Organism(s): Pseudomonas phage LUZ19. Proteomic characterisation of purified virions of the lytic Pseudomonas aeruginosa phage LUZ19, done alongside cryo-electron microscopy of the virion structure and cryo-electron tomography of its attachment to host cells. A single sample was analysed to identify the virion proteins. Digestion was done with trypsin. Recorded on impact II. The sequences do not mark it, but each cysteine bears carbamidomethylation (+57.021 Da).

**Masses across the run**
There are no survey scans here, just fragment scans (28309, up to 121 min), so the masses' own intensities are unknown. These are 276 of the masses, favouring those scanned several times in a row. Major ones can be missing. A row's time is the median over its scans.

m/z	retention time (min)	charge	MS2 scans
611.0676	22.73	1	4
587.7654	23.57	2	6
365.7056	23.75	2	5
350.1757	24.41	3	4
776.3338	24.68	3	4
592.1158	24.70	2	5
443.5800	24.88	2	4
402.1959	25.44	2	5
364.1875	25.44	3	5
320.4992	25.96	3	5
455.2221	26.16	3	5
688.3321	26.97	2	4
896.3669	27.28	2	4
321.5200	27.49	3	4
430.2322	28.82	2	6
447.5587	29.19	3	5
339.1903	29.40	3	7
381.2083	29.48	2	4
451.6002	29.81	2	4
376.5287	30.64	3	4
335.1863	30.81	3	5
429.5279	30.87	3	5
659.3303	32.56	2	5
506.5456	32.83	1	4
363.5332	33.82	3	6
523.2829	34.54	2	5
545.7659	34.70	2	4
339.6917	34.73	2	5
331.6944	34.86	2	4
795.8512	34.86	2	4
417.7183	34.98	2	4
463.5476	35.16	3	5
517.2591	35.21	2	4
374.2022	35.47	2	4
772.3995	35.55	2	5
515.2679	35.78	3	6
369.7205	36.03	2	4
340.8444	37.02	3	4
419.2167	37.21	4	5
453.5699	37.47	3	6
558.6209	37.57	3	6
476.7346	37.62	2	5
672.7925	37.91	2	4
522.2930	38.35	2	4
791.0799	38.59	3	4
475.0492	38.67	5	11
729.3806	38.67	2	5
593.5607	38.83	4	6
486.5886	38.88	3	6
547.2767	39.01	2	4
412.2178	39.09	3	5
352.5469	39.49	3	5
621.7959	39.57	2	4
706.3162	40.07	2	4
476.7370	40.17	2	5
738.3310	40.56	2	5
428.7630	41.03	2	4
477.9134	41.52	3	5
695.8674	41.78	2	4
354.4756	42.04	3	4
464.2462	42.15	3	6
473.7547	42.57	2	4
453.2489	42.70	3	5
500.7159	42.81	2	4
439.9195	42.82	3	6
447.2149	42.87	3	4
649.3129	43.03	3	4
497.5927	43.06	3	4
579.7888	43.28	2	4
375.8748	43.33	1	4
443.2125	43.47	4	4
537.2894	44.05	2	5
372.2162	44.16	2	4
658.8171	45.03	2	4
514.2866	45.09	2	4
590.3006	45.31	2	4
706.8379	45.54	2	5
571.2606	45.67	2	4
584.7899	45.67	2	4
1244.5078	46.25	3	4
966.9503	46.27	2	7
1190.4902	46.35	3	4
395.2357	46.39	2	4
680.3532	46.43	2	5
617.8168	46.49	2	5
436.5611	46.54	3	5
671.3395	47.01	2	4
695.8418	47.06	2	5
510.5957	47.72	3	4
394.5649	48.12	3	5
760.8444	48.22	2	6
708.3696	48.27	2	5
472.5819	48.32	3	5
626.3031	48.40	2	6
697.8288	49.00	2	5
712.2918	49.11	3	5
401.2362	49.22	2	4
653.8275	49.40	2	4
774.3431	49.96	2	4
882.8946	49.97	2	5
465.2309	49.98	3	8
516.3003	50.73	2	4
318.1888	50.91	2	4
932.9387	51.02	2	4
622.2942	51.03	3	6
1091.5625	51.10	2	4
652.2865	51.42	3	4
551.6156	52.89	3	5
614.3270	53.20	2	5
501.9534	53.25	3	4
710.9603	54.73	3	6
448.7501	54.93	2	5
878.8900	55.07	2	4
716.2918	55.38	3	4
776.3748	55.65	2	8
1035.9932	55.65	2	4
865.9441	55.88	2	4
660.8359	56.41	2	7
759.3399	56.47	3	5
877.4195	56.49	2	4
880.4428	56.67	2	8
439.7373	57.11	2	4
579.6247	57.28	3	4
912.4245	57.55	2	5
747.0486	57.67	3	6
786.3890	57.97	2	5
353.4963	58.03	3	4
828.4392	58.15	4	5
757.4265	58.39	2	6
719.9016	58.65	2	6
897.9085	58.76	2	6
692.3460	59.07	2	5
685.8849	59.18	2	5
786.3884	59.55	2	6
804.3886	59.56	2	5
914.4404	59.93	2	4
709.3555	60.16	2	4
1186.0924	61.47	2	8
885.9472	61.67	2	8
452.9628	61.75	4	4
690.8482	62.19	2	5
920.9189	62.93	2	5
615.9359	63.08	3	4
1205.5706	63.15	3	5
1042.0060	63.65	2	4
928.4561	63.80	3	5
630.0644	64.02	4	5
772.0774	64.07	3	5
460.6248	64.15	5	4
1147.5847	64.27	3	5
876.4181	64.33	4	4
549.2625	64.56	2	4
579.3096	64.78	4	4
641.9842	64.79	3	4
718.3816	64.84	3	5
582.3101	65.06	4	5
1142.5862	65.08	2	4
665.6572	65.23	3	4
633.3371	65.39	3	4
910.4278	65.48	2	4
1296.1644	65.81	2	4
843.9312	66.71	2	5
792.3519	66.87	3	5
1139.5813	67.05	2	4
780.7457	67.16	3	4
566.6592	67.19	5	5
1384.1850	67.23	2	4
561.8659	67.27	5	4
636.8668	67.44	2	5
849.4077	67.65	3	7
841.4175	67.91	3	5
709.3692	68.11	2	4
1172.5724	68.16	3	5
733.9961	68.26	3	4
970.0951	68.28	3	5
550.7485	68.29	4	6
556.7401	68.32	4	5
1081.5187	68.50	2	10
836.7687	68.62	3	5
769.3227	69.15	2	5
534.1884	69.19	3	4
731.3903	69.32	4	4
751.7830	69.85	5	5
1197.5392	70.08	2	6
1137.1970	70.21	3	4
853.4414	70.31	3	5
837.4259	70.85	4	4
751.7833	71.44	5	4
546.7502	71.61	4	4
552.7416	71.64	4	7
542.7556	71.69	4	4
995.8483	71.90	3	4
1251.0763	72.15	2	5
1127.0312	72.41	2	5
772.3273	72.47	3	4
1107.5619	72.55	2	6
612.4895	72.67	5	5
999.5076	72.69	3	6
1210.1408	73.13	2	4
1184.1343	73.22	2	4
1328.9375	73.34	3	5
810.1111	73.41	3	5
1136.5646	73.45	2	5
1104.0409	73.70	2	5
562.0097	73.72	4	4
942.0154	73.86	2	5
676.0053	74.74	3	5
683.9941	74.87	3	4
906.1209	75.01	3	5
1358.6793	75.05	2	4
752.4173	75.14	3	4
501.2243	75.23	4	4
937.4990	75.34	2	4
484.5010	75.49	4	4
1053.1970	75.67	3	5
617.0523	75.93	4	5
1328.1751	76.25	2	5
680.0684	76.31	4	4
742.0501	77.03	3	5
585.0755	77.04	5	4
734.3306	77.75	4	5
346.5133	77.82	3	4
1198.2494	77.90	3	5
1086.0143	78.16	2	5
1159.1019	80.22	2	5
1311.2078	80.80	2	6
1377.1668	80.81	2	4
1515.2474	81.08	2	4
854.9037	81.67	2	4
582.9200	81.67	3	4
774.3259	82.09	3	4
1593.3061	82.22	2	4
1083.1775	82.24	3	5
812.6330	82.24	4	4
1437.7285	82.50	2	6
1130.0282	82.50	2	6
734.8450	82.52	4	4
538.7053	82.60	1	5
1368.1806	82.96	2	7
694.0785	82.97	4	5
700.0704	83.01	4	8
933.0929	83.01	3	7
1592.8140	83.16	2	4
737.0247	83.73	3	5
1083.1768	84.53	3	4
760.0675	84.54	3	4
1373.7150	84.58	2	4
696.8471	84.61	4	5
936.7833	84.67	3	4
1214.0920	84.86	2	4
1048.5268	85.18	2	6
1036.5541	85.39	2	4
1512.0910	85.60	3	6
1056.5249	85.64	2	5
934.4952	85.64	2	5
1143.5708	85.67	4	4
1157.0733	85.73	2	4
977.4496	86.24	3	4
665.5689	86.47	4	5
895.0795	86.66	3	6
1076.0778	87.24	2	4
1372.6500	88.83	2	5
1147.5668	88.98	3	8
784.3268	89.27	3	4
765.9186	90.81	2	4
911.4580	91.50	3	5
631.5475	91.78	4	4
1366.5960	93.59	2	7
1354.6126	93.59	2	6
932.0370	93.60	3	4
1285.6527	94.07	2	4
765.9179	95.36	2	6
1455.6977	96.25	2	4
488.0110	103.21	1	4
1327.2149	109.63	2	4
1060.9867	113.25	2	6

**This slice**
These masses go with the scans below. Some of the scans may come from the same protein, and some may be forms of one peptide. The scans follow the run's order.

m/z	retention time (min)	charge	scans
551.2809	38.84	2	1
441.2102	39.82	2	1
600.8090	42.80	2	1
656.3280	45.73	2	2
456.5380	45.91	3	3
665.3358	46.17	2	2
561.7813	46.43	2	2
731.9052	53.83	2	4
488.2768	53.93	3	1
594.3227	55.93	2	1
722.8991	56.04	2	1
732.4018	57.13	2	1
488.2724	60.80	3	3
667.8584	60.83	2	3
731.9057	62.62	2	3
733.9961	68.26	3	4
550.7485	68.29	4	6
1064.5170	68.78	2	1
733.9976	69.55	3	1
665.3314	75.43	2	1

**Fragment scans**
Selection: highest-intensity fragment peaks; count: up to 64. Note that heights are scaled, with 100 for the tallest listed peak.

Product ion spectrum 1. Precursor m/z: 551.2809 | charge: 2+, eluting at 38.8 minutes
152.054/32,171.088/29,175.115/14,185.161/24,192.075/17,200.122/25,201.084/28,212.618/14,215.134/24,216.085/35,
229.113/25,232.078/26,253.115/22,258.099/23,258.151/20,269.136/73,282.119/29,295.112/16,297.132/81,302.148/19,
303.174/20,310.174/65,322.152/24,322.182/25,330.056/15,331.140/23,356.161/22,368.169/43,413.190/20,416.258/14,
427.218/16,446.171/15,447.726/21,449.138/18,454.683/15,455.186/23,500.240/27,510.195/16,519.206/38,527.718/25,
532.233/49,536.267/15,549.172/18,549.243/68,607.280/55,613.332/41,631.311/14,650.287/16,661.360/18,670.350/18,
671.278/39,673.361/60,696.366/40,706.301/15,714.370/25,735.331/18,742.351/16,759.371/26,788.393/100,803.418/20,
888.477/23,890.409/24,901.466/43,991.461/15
Leading candidate: AELDGQELAR - 60%
From: Major capsid protein (gp32, A9J7B7), if the peptide is right
Ions assigned: b2+ at 201.08, y6+ at 673.36, y7+ at 788.39, y8+ at 901.47

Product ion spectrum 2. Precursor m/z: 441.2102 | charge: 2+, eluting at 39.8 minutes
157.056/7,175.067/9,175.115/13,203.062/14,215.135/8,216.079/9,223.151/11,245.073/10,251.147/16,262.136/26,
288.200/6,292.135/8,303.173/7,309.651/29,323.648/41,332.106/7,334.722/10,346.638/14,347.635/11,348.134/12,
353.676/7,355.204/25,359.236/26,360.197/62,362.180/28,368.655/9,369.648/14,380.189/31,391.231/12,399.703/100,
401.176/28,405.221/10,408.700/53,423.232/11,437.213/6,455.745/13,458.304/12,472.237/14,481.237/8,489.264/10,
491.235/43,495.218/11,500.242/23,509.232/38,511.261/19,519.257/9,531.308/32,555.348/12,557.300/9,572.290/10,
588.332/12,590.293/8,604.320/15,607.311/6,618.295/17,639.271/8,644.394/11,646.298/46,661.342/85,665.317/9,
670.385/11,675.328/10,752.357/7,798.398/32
Leading candidate: not identified

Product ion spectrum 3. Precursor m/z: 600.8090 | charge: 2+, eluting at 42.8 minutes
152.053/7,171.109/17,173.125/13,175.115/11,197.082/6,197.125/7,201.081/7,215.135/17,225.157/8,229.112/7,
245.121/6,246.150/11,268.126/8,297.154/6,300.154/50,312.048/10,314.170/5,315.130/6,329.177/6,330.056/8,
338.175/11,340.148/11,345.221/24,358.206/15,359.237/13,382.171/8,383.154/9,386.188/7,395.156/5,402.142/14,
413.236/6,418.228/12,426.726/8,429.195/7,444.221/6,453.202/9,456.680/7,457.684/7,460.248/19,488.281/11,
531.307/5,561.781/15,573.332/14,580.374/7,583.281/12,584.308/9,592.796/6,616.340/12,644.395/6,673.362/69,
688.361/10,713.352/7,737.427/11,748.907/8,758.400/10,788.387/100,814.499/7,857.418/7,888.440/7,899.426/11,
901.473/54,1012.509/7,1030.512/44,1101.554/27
Leading candidate: VAELDGQELAR - 99%
From: Major capsid protein (gp32, A9J7B7)
Ions assigned: b3+ at 300.15, internal AEL at 314.17, internal GQE at 315.13, y3+ at 359.24, y7-NH3++ at 386.19, b4+ at 413.24, internal AELD at 429.20, y4+ at 488.28, y5+ at 616.34, y6+ at 673.36, b7+ at 713.35, y7+ at 788.39, y8+ at 901.47, y9-H2O+ at 1012.51, y9+ at 1030.51, y10+ at 1101.55

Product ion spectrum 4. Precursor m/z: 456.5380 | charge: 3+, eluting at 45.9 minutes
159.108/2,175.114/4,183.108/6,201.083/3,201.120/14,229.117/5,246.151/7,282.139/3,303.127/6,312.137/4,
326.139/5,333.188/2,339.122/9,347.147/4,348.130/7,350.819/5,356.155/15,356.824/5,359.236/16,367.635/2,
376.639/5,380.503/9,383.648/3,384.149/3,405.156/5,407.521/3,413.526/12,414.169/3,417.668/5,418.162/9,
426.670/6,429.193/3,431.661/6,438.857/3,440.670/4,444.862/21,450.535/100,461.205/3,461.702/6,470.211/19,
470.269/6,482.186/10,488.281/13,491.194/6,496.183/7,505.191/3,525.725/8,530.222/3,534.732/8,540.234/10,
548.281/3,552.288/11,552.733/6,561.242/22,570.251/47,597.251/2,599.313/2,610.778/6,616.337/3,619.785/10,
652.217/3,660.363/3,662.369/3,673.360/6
Relative to scan 3, this peptide measures about 166.99 Da heavier. The peaks in common include scan 3's y3+, y4+, y5+ and y6+.
Leading candidate: EVAELDGQELAR with a calcium ion in place of two protons (+37.947 Da); the site is not settled - 90%
From: Major capsid protein (gp32, A9J7B7)
Ions assigned: a2+ at 201.12, b2+ at 229.12, y2+ at 246.15, y9+++ at 356.82, y3+ at 359.24, y10+++ at 380.50, y7-NH3++ at 405.16, y11+++ at 413.53, b4+ at 429.19, parent-H2O+++ at 450.54, y8-H2O++ at 461.21, y8-NH3++ at 461.70, y8++ at 470.21, y4-H2O+ at 470.27, y4+ at 488.28, y9-H2O++ at 525.73, y9++ at 534.73, y10-H2O++ at 561.24, y10++ at 570.25, y5-NH3+ at 599.31, y11-H2O++ at 610.78, y5+ at 616.34, y11++ at 619.79, y6+ at 673.36

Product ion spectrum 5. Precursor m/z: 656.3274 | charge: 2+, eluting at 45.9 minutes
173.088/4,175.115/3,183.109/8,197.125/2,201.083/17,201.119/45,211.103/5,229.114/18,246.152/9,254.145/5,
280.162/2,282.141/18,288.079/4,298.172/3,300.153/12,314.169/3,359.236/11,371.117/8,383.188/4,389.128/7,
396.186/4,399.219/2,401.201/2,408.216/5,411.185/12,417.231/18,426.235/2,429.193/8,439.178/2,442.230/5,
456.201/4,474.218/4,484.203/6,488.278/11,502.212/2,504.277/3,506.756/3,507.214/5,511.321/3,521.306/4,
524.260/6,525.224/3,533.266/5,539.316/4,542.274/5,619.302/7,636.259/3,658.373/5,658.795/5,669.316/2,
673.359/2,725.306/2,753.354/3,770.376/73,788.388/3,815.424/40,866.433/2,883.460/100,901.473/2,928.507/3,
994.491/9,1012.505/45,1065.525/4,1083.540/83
Compared with scan 4, the neutral mass is about 55.95 Da lighter. The peaks in common include that scan's b2+, b4+, y2+, y3+, y4+ and y6+. Shifted by that mass, divided by the ion's charge: that scan's y8++ to 442.23, y9++ to 506.76.
Leading candidate: EVAELD[Dehydrated]GQELAR - 90%
From: Major capsid protein (gp32, A9J7B7)
Ions assigned: y1+ at 175.12, a2+ at 201.12, b2-H2O+ at 211.10, b2+ at 229.11, y2+ at 246.15, b3-H2O+ at 282.14, b3+ at 300.15, internal AEL at 314.17, y3+ at 359.24, internal LD[Dehydrated]GQ at 396.19, a4+ at 401.20, b4-H2O+ at 411.19, b4+ at 429.19, y8++ at 442.23, y4+ at 488.28, y9++ at 506.76, b5-H2O+ at 524.26, y10-H2O++ at 533.27, b5+ at 542.27, y6+ at 673.36, y7-NH3+ at 753.35, y7+ at 770.38, y8-NH3+ at 866.43, y8+ at 883.46, y9-H2O+ at 994.49, y9+ at 1012.51, y10-H2O+ at 1065.53, y10+ at 1083.54

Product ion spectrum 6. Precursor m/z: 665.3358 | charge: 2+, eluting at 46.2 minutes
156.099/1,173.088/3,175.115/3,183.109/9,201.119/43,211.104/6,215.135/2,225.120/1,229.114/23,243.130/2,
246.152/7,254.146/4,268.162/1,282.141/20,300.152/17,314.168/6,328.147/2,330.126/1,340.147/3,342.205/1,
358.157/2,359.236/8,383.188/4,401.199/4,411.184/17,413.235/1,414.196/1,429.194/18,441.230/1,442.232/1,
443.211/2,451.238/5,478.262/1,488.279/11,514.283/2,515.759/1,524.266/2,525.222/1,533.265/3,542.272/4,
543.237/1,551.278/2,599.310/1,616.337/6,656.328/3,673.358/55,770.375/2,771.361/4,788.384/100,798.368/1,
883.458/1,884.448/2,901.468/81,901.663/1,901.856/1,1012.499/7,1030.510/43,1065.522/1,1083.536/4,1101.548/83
Compared with scan 5, the neutral mass is about 18.02 Da heavier. The peaks in common include scan 5's b3+, b4+, b5+, y1+, y2+, y3+, y4+ and y6+. Moved by the same mass, divided by the ion's charge: scan 5's y7+ to 788.38, y8+ to 901.47, y8++ to 451.24, y9+ to 1030.51, y9++ to 515.76.
Leading candidate: EVAELDGQELAR - 99%
From: Major capsid protein (gp32, A9J7B7)
Ions assigned: y1+ at 175.12, a2+ at 201.12, b2-H2O+ at 211.10, b2+ at 229.11, y2+ at 246.15, b3-H2O+ at 282.14, b3+ at 300.15, internal AEL at 314.17, internal ELD-H2O at 340.15, internal ELD at 358.16, y3+ at 359.24, a4+ at 401.20, b4-H2O+ at 411.18, internal VAEL at 413.24, internal LDGQ at 414.20, b4+ at 429.19, y8-H2O++ at 442.23, y8++ at 451.24, y4+ at 488.28, a5+ at 514.28, y9++ at 515.76, b5-H2O+ at 524.27, b5+ at 542.27, y10++ at 551.28, y5-NH3+ at 599.31, y5+ at 616.34, parent-H2O++ at 656.33, y6+ at 673.36, y7-H2O+ at 770.38, y7-NH3+ at 771.36, y7+ at 788.38, y8-H2O+ at 883.46, y8-NH3+ at 884.45, y8+ at 901.47, y9-H2O+ at 1012.50, y9+ at 1030.51, y10-H2O+ at 1083.54, y10+ at 1101.55

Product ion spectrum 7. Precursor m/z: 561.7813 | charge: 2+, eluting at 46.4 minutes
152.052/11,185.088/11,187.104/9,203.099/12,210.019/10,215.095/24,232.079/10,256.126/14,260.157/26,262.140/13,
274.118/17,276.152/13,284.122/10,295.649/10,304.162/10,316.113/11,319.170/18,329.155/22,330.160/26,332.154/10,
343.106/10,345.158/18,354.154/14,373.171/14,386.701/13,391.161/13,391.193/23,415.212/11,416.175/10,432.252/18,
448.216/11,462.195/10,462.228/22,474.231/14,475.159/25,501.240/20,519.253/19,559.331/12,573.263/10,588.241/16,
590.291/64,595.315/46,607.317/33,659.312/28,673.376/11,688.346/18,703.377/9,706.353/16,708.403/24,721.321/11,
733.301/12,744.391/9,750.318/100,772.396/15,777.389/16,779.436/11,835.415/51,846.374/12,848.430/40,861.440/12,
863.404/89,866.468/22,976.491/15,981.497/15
Leading candidate: KFDQACLIQ - 99%
From: Major capsid protein (gp32, A9J7B7)
Ions assigned: y2+ at 260.16, b5++ at 295.65, internal ACL at 345.16, internal FDQ at 391.16, b3+ at 391.19, internal FDQA at 462.20, internal DQAC at 475.16, b4-H2O+ at 501.24, b4+ at 519.25, b5-NH3+ at 573.26, b5+ at 590.29, b6-NH3+ at 733.30, b6+ at 750.32, b7-NH3+ at 846.37, b7+ at 863.40, b8+ at 976.49

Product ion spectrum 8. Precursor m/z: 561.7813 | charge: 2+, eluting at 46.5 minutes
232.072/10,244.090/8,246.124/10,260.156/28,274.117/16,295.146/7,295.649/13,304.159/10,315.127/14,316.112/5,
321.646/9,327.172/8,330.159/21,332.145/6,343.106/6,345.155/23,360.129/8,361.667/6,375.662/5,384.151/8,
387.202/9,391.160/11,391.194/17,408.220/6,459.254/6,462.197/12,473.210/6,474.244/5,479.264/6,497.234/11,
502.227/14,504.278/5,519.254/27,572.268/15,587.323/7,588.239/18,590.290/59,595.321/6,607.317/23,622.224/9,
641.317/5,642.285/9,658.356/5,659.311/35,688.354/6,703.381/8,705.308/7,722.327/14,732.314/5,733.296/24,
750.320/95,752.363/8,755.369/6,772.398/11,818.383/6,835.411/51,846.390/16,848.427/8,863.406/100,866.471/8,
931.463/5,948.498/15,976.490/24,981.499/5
Same precursor as scan 7 and at about the same time. Shared peaks include that scan's b3+, b4+, b5+, b5++, b6+, b7+, b8+ and y2+.
Leading candidate: KFDQACLIQ - 98%
From: Major capsid protein (gp32, A9J7B7)
Ions assigned: internal AC at 232.07, internal DQ at 244.09, y2+ at 260.16, b5++ at 295.65, internal DQA at 315.13, internal ACL at 345.16, internal QAC at 360.13, b6++ at 375.66, internal CLI at 387.20, internal FDQ at 391.16, b3+ at 391.19, internal FDQA at 462.20, b4-NH3+ at 502.23, b4+ at 519.25, b5-H2O+ at 572.27, b5+ at 590.29, a6+ at 722.33, b6-H2O+ at 732.31, b6-NH3+ at 733.30, b6+ at 750.32, a7+ at 835.41, b7-NH3+ at 846.39, b7+ at 863.41, a8+ at 948.50, b8+ at 976.49

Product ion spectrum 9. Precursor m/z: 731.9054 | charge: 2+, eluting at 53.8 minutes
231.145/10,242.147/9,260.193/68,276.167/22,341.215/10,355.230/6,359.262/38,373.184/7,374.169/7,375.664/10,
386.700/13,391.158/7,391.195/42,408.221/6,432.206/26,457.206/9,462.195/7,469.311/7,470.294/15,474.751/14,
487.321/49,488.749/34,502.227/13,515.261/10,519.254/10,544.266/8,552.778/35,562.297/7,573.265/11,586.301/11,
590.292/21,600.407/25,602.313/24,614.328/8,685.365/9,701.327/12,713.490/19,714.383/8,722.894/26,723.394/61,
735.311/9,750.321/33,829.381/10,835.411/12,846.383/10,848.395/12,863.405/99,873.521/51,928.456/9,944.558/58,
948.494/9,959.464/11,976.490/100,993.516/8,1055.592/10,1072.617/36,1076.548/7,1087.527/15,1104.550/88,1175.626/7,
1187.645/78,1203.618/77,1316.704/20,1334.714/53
Against scan 7, the neutral mass is about 340.25 Da heavier. Recurring here: that scan's b3+, b4+, b5+, b6+, b7+ and b8+. Shifted by that mass: that scan's y2+ to 600.41 (y5+ here).
Leading candidate: KFDQACLIQVIK - 99%
From: Major capsid protein (gp32, A9J7B7)
Ions assigned: y2+ at 260.19, b2+ at 276.17, internal IQV at 341.22, y3+ at 359.26, b3-H2O+ at 373.18, b3-NH3+ at 374.17, b6++ at 375.66, internal FDQ at 391.16, b3+ at 391.20, b7++ at 432.21, internal FDQA at 462.20, y4-H2O+ at 469.31, y4-NH3+ at 470.29, y4+ at 487.32, b8++ at 488.75, b4-NH3+ at 502.23, internal CLIQ at 515.26, b4+ at 519.25, b9-NH3++ at 544.27, b9++ at 552.78, a5+ at 562.30, b5-NH3+ at 573.27, b5+ at 590.29, y5+ at 600.41, b10++ at 602.31, y6+ at 713.49, parent-H2O++ at 722.89, parent-NH3++ at 723.39, b6+ at 750.32, a7+ at 835.41, b7-NH3+ at 846.38, b7+ at 863.41, y7+ at 873.52, y8+ at 944.56, a8+ at 948.49, b8-NH3+ at 959.46, b8+ at 976.49, y9-NH3+ at 1055.59, y9+ at 1072.62, a9+ at 1076.55, b9-NH3+ at 1087.53, b9+ at 1104.55, a10+ at 1175.63, y10+ at 1187.65, b10+ at 1203.62, b11+ at 1316.70, y11+ at 1334.71

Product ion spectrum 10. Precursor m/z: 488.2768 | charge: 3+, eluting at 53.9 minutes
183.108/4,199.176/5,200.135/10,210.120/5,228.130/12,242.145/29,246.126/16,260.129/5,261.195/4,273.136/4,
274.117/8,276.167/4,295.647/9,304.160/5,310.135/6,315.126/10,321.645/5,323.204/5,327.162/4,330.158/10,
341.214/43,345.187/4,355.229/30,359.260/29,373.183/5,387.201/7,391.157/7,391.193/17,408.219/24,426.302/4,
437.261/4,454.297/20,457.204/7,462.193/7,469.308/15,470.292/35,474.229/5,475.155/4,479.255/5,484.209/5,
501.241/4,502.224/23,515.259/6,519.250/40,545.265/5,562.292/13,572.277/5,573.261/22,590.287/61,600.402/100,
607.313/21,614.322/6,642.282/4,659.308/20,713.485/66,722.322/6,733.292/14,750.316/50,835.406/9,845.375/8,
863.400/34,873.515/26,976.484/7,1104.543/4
Same neutral mass as scan 9, at another charge and at about the same time. Shared peaks include scan 9's b6+, b7+, b8+, b9+, y3+, y5+, y6+ and y7+.
Leading candidate: KFDQACLIQVIK - 90%
From: Major capsid protein (gp32, A9J7B7)
Ions assigned: internal IQ at 242.15, internal CL-CO at 246.13, b4++ at 260.13, internal CL at 274.12, b2+ at 276.17, b5++ at 295.65, internal DQA at 315.13, internal IQV at 341.21, internal LIQ at 355.23, y3+ at 359.26, b3-H2O+ at 373.18, internal CLI at 387.20, internal FDQ at 391.16, b3+ at 391.19, y7++ at 437.26, internal LIQV at 454.30, internal FDQA at 462.19, y4-H2O+ at 469.31, y4-NH3+ at 470.29, internal DQAC at 475.16, b4-H2O+ at 501.24, b4-NH3+ at 502.22, internal CLIQ at 515.26, b4+ at 519.25, a5+ at 562.29, b5-H2O+ at 572.28, b5-NH3+ at 573.26, b5+ at 590.29, y5+ at 600.40, y6+ at 713.49, a6+ at 722.32, b6-NH3+ at 733.29, b6+ at 750.32, a7+ at 835.41, b7+ at 863.40, y7+ at 873.52, b8+ at 976.48, b9+ at 1104.54

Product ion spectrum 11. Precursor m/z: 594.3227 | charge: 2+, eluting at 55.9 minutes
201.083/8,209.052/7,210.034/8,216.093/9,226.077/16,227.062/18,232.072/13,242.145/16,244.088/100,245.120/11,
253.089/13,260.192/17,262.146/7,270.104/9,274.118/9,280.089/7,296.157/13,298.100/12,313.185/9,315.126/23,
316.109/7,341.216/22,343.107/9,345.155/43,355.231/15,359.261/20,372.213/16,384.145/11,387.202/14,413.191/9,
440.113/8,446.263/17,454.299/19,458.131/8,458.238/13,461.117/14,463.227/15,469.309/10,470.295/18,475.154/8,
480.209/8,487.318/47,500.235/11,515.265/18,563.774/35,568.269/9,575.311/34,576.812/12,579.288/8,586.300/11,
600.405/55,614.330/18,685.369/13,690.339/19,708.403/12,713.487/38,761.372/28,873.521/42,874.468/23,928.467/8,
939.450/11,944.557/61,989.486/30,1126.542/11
Compared with scan 9, this peptide measures about 275.17 Da lighter. The peaks in common include scan 9's y2+, y3+, y4+, y5+, y6+, y7+ and y8+. Moved by the same mass: scan 9's b4+ to 244.09 (b2+ here), b5+ to 315.13 (b3+ here), b6+ to 475.15 (b4+ here), b10+ to 928.47 (b8+ here).
Leading candidate: DQACLIQVIK - 99%
From: Major capsid protein (gp32, A9J7B7)
Ions assigned: a2+ at 216.09, b2-H2O+ at 226.08, b2-NH3+ at 227.06, b2+ at 244.09, y2+ at 260.19, b3-NH3+ at 298.10, b3+ at 315.13, internal IQV at 341.22, internal ACL at 345.16, internal LIQ at 355.23, y3+ at 359.26, internal CLI at 387.20, internal LIQV at 454.30, b4-NH3+ at 458.13, internal ACLI at 458.24, y4-H2O+ at 469.31, y4-NH3+ at 470.30, b4+ at 475.15, y4+ at 487.32, y5+ at 600.41, y6+ at 713.49, y7+ at 873.52, b8+ at 928.47, y8+ at 944.56

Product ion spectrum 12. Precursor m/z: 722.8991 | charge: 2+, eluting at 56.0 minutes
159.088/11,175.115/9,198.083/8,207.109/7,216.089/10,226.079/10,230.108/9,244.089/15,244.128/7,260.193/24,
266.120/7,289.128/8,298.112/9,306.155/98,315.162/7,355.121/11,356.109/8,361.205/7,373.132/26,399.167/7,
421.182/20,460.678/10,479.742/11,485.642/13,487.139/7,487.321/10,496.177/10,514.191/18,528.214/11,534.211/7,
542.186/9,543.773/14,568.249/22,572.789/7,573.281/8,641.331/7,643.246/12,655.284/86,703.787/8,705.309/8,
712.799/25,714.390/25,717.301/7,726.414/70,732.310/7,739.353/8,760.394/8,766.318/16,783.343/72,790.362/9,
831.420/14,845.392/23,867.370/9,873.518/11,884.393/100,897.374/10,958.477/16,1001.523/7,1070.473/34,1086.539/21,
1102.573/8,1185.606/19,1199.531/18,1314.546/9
Against scan 9, the neutral mass is about 18.01 Da lighter. The peaks in common include scan 9's y2+, y4+ and y7+. Moved by the same mass, divided by the ion's charge: scan 9's b6+ to 732.31, b7+ to 845.39, b8+ to 958.48, b8++ to 479.74, b9+ to 1086.54.
Leading candidate: KFD[Dehydrated]QACLIQVIK - 85%
From: Major capsid protein (gp32, A9J7B7)
Ions assigned: y2+ at 260.19, b8++ at 479.74, y4+ at 487.32, b9++ at 543.77, b11-NH3++ at 641.33, parent-NH3++ at 714.39, b6+ at 732.31, b7+ at 845.39, y7+ at 873.52, b8+ at 958.48, b9+ at 1086.54, b10+ at 1185.61

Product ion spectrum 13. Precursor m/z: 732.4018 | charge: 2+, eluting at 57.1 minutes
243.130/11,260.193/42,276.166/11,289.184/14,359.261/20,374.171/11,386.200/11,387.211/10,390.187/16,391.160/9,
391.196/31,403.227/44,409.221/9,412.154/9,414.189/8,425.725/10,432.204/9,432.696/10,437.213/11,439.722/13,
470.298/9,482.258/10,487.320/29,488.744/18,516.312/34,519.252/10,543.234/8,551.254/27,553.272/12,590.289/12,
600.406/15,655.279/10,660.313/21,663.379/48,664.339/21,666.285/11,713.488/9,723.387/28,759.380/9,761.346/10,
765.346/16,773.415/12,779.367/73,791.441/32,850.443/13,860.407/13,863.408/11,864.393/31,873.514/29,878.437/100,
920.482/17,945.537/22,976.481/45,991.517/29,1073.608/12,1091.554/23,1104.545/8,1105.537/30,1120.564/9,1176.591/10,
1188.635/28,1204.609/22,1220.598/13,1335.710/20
Leading candidate: unassigned

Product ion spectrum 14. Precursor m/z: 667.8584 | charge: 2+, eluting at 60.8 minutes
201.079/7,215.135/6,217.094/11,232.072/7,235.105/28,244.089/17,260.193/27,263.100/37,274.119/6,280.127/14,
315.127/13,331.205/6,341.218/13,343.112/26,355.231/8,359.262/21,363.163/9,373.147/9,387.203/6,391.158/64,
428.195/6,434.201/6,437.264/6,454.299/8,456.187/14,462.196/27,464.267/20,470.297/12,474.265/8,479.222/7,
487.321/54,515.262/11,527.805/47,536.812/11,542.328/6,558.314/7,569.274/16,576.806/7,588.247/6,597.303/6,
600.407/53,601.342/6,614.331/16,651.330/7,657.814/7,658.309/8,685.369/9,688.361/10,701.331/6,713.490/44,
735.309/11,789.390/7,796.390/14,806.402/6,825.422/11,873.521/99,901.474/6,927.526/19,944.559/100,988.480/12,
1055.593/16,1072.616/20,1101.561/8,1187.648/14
Compared with scan 9, this peptide measures about 128.09 Da lighter. Shared peaks include scan 9's y3+, y4+, y5+, y6+, y7+, y8+, y9+ and y10+. Moved by the same mass: that scan's b3+ to 263.10 (b2+ here), b4+ to 391.16 (b3+ here), b5+ to 462.20 (b4+ here), b7+ to 735.31 (b6+ here).
Leading candidate: FDQACLIQVIK - 99%
From: Major capsid protein (gp32, A9J7B7)
Ions assigned: internal AC at 232.07, a2+ at 235.11, y2+ at 260.19, b2+ at 263.10, internal CL at 274.12, internal DQA at 315.13, internal IQV at 341.22, internal LIQ at 355.23, y3+ at 359.26, a3+ at 363.16, b3-H2O+ at 373.15, internal CLI at 387.20, b3+ at 391.16, a4+ at 434.20, y7++ at 437.26, internal LIQV at 454.30, b4+ at 462.20, y8-NH3++ at 464.27, y4-NH3+ at 470.30, y4+ at 487.32, internal CLIQ at 515.26, y9++ at 536.81, y5+ at 600.41, y6+ at 713.49, b6+ at 735.31, y7+ at 873.52, y8-NH3+ at 927.53, y8+ at 944.56, y9-NH3+ at 1055.59, y9+ at 1072.62, y10+ at 1187.65

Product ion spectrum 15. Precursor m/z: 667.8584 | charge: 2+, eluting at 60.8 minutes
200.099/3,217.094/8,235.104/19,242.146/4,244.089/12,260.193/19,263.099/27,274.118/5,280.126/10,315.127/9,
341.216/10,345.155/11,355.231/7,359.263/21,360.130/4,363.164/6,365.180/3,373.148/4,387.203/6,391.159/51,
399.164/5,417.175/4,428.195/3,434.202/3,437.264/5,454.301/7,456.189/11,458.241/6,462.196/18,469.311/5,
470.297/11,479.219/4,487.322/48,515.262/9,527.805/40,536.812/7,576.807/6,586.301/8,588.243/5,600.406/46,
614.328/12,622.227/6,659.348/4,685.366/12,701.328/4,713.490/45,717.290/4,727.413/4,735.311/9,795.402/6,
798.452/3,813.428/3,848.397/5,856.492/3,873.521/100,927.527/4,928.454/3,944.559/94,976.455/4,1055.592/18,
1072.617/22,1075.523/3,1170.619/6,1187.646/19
The same precursor as scan 14 and at about the same time. The peaks in common include scan 14's y5+, y6+, y7+, y7++, y8+, y9+, y9++ and y10+.
Leading candidate: FDQACLIQVIK - 99%
From: Major capsid protein (gp32, A9J7B7)
Ions assigned: a2+ at 235.10, y2+ at 260.19, b2+ at 263.10, internal DQA at 315.13, internal IQV at 341.22, internal LIQ at 355.23, y3+ at 359.26, internal QAC at 360.13, a3+ at 363.16, b3-H2O+ at 373.15, internal CLI at 387.20, b3+ at 391.16, a4+ at 434.20, y7++ at 437.26, internal LIQV at 454.30, internal ACLI at 458.24, b4+ at 462.20, y4-H2O+ at 469.31, y4-NH3+ at 470.30, y4+ at 487.32, internal CLIQ at 515.26, y9++ at 536.81, y5+ at 600.41, b5+ at 622.23, parent-NH3++ at 659.35, y6+ at 713.49, b6+ at 735.31, b7+ at 848.40, y7-NH3+ at 856.49, y7+ at 873.52, y8-NH3+ at 927.53, y8+ at 944.56, b8+ at 976.46, y9-NH3+ at 1055.59, y9+ at 1072.62, b9+ at 1075.52, y10+ at 1187.65

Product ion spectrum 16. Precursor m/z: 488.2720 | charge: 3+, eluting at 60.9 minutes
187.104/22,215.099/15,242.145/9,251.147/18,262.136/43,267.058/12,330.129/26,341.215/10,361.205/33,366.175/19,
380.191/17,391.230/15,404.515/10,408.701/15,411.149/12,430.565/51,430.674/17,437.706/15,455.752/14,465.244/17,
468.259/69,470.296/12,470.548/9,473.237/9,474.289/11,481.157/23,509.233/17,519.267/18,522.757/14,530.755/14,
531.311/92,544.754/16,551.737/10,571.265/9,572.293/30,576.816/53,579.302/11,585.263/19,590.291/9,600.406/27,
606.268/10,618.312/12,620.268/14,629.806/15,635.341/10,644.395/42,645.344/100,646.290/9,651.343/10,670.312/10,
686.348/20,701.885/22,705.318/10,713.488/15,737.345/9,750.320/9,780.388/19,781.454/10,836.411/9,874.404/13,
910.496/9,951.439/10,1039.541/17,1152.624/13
The same neutral mass as scan 9, in a different charge state, but 7 min later. Recurring here: scan 9's b5+, b6+, y5+ and y6+.
Leading candidate: KFDQACLIQVIK - 90%
From: Major capsid protein (gp32, A9J7B7)
Ions assigned: y4-NH3+ at 470.30, b5-H2O+ at 572.29, b5+ at 590.29, y5+ at 600.41, y6+ at 713.49, b6+ at 750.32

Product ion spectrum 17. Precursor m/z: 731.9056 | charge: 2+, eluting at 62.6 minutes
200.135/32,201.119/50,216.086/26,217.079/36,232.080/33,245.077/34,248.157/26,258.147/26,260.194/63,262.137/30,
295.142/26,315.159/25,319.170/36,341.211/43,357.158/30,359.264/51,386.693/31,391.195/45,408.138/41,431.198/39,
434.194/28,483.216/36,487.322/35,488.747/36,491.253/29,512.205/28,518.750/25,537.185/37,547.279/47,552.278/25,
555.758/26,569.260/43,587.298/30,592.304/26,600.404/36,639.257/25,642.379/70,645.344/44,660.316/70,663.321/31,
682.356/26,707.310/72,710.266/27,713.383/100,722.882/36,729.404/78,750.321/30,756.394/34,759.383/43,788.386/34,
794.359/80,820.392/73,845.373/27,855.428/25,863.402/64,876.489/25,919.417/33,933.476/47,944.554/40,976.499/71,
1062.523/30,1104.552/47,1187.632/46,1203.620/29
Same precursor as scan 9, but 9 min later. Shared peaks include that scan's b9+, b10+, y2+, y3+, y4+, y5+, y8+ and y10+.
Leading candidate: KFDQACLIQVIK - 99%
From: Major capsid protein (gp32, A9J7B7)
Ions assigned: y2+ at 260.19, y3+ at 359.26, b3+ at 391.20, y4+ at 487.32, b8++ at 488.75, y5+ at 600.40, b6+ at 750.32, b7+ at 863.40, y8+ at 944.55, b8+ at 976.50, b9+ at 1104.55, y10+ at 1187.63, b10+ at 1203.62

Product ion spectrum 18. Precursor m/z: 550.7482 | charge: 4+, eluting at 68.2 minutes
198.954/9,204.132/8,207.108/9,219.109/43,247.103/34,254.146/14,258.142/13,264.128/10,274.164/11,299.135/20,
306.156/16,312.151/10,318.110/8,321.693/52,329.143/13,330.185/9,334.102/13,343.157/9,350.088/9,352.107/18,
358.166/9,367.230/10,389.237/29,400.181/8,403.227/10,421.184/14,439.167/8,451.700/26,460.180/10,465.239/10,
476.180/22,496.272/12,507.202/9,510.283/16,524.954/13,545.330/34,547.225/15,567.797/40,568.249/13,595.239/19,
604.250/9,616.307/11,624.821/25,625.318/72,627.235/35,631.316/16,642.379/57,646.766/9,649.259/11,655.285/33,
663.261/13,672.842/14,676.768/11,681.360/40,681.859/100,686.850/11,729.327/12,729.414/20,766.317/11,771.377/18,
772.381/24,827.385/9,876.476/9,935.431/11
Leading candidate: AAAM[Oxidation]DAPVDLEDAFSPGVLEK with a calcium ion in place of two protons (+37.947 Da) (unlocalised) - 40%
From: Major capsid protein (gp32, A9J7B7), if the peptide is right
Ions assigned: y2-H2O+ at 258.14, y6++ at 321.69, y3+ at 389.24, b5+ at 476.18, internal PGVLE at 496.27, y5+ at 545.33, y6+ at 642.38, y13++ at 729.33, y7+ at 729.41, y15++ at 827.39, y8+ at 876.48

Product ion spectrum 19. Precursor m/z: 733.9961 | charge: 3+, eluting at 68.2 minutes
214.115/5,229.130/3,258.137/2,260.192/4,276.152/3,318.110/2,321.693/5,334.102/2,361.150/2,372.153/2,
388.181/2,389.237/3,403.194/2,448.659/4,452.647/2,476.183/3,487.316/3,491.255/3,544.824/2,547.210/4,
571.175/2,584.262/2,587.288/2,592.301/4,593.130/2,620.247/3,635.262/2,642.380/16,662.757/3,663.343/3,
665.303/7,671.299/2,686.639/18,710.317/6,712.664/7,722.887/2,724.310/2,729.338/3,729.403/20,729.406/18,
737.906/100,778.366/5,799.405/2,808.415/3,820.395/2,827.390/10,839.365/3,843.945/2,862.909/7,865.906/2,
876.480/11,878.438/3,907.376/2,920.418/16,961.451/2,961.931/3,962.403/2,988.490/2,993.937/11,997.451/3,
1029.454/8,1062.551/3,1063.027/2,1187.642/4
Leading candidate: AAAM[Oxidation]DAPVDLEDAFSPGVLEK with a calcium ion in place of two protons (+37.947 Da) (unlocalised) - 90%
From: Major capsid protein (gp32, A9J7B7)
Ions assigned: b3+ at 214.12, y2+ at 276.15, y6++ at 321.69, b4+ at 361.15, y3+ at 389.24, internal AFSP at 403.19, b5+ at 476.18, b6+ at 547.21, y11-H2O++ at 587.29, y6+ at 642.38, y19+++ at 686.64, y20+++ at 710.32, parent-CH4SO+++ at 712.66, y13++ at 729.34, y7+ at 729.41, y15++ at 827.39, y16++ at 862.91, y8+ at 876.48, y17++ at 920.42, y18-CH4SO++ at 961.93, y18++ at 993.94, y19-CH4SO++ at 997.45, y19++ at 1029.45, y10+ at 1062.55

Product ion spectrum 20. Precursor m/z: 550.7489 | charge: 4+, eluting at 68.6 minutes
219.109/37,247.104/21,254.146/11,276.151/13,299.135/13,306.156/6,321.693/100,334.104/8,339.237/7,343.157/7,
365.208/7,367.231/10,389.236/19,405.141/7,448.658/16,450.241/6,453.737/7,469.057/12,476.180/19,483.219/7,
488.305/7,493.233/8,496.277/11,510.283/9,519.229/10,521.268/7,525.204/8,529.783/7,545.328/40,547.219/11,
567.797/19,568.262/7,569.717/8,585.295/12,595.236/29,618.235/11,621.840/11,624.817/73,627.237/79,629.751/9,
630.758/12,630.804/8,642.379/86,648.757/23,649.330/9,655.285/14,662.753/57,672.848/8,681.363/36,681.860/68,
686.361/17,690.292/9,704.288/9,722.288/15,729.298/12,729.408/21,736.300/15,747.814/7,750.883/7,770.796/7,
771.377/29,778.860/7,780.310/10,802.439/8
Leading candidate: AAAM[Oxidation]DAPVDLEDAFSPGVLEK plus a calcium ion in place of two protons (+37.947 Da), site not determined - 40%
From: Major capsid protein (gp32, A9J7B7), if the peptide is right
Ions assigned: internal PGV at 254.15, y2+ at 276.15, y6++ at 321.69, internal AM[Oxidation]D at 334.10, y7++ at 365.21, internal PGVL at 367.23, y3+ at 389.24, internal AAM[Oxidation]D at 405.14, b5+ at 476.18, b6-CH4SO+ at 483.22, y4+ at 488.31, internal PGVLE at 496.28, y5+ at 545.33, b6+ at 547.22, y6+ at 642.38, y7+ at 729.41, y14++ at 778.86

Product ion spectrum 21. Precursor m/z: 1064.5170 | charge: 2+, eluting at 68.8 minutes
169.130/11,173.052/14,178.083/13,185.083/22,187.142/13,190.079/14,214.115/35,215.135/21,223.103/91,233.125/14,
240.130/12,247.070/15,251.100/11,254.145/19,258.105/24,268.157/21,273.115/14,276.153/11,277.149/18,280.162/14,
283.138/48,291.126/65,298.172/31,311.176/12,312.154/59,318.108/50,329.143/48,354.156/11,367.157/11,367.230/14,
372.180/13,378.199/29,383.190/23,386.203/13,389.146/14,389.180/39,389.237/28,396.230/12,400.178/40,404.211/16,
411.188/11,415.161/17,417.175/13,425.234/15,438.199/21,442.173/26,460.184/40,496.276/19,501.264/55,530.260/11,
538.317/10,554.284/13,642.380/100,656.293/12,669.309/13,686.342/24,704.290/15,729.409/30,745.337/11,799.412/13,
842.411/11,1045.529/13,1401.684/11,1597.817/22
Leading candidate: AAAMDAPVD[Dehydrated]LEDAFSPGVLEK - 20% / AAAMDAPVDLED[Dehydrated]AFSPGVLEK - 15%
The doubt is over which residue is modified.
From: Major capsid protein (gp32, A9J7B7), if the peptide is right
Ions assigned for the first candidate: b3+ at 214.12, y2+ at 276.15, internal AMD at 318.11, internal PGVL at 367.23, internal DAPV at 383.19, internal AAMD at 389.15, internal FSPG at 389.18, y3+ at 389.24, internal MDAP at 415.16, b5-H2O+ at 442.17, b5+ at 460.18, internal PGVLE at 496.28, y6+ at 642.38, y7+ at 729.41, y15++ at 799.41, y10-NH3+ at 1045.53, y13+ at 1401.68, y15+ at 1597.82

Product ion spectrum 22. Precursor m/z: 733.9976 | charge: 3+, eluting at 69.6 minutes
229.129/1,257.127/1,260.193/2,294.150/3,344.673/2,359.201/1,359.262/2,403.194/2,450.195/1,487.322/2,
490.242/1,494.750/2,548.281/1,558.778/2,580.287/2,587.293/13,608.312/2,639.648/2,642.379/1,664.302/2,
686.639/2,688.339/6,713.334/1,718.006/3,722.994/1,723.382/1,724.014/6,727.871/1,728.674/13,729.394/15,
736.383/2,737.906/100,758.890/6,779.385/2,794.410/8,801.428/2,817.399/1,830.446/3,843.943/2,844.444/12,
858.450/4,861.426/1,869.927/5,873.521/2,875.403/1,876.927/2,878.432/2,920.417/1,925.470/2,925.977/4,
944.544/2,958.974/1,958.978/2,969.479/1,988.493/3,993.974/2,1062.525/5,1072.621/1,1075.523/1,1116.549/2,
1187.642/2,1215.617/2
Leading candidate: AAAM[Oxidation]DAPVDLEDAFSPGVLEK and a calcium ion in place of two protons (+37.947 Da), position not fixed by the fragments - 40%
From: Major capsid protein (gp32, A9J7B7), if the peptide is right
Ions assigned: y6+ at 642.38, y19+++ at 686.64, y17++ at 920.42

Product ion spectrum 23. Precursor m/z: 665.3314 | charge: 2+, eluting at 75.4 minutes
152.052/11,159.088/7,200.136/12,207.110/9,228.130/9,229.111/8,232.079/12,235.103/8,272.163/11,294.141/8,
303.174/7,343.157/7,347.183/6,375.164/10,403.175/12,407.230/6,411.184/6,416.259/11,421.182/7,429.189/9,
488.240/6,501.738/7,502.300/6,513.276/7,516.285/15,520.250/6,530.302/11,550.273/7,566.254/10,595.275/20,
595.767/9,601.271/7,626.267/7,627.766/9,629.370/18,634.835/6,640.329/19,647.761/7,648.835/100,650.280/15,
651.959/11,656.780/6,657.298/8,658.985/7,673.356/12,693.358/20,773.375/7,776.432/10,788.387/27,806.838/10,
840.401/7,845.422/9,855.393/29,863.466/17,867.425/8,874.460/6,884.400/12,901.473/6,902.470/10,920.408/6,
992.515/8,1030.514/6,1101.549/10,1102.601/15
The same precursor as scan 6, but 29 min later. Shared peaks include scan 6's y6+, y7+, y8+, y9+ and y10+.
Leading candidate: EVAELDGQELAR - 90%
From: Major capsid protein (gp32, A9J7B7)
Ions assigned: a3+ at 272.16, b4-H2O+ at 411.18, b6+ at 657.30, y6+ at 673.36, y7+ at 788.39, y8+ at 901.47, y9+ at 1030.51, y10+ at 1101.55

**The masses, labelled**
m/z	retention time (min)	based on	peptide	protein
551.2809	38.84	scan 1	AELDGQELAR (uncertain)	gp32, if the peptide is right
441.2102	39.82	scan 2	unknown	-
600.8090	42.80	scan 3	VAELDGQELAR	gp32
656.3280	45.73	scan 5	EVAELD[Dehydrated]GQELAR	gp32
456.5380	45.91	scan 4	EVAELDGQELAR plus a calcium ion in place of two protons (+37.947 Da), site not determined	gp32
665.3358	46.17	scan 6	EVAELDGQELAR	gp32
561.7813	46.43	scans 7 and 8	KFDQACLIQ	gp32
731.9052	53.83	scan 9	KFDQACLIQVIK	gp32
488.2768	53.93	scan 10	KFDQACLIQVIK	gp32
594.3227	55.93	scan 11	DQACLIQVIK	gp32
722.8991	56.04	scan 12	KFD[Dehydrated]QACLIQVIK	gp32
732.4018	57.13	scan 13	unknown	-
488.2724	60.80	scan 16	KFDQACLIQVIK	gp32
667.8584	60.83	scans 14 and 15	FDQACLIQVIK	gp32
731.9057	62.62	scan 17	KFDQACLIQVIK	gp32
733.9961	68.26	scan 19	AAAM[Oxidation]DAPVDLEDAFSPGVLEK with a calcium ion in place of two protons (+37.947 Da); the site is not settled	gp32
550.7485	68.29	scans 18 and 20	AAAM[Oxidation]DAPVDLEDAFSPGVLEK and a calcium ion in place of two protons (+37.947 Da), position not fixed by the fragments (only a guess)	gp32, if the peptide is right
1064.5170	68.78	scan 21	AAAMDAPVD[Dehydrated]LEDAFSPGVLEK (only a guess)	gp32, if the peptide is right
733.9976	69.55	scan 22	AAAM[Oxidation]DAPVDLEDAFSPGVLEK, carrying a calcium ion in place of two protons (+37.947 Da) at an undetermined site (only a guess)	gp32, if the peptide is right
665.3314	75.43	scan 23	EVAELDGQELAR	gp32

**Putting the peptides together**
- Scans 3, 4, 5, 6, 7, 8, 9, 10, 11, 12, 14, 15, 16, 17, 19 and 23: 7 peptides of Major capsid protein (gp32, A9J7B7). These scans cover residues 113-157 of its 335 residues. Scans 1, 18, 20, 21 and 22 may belong here too.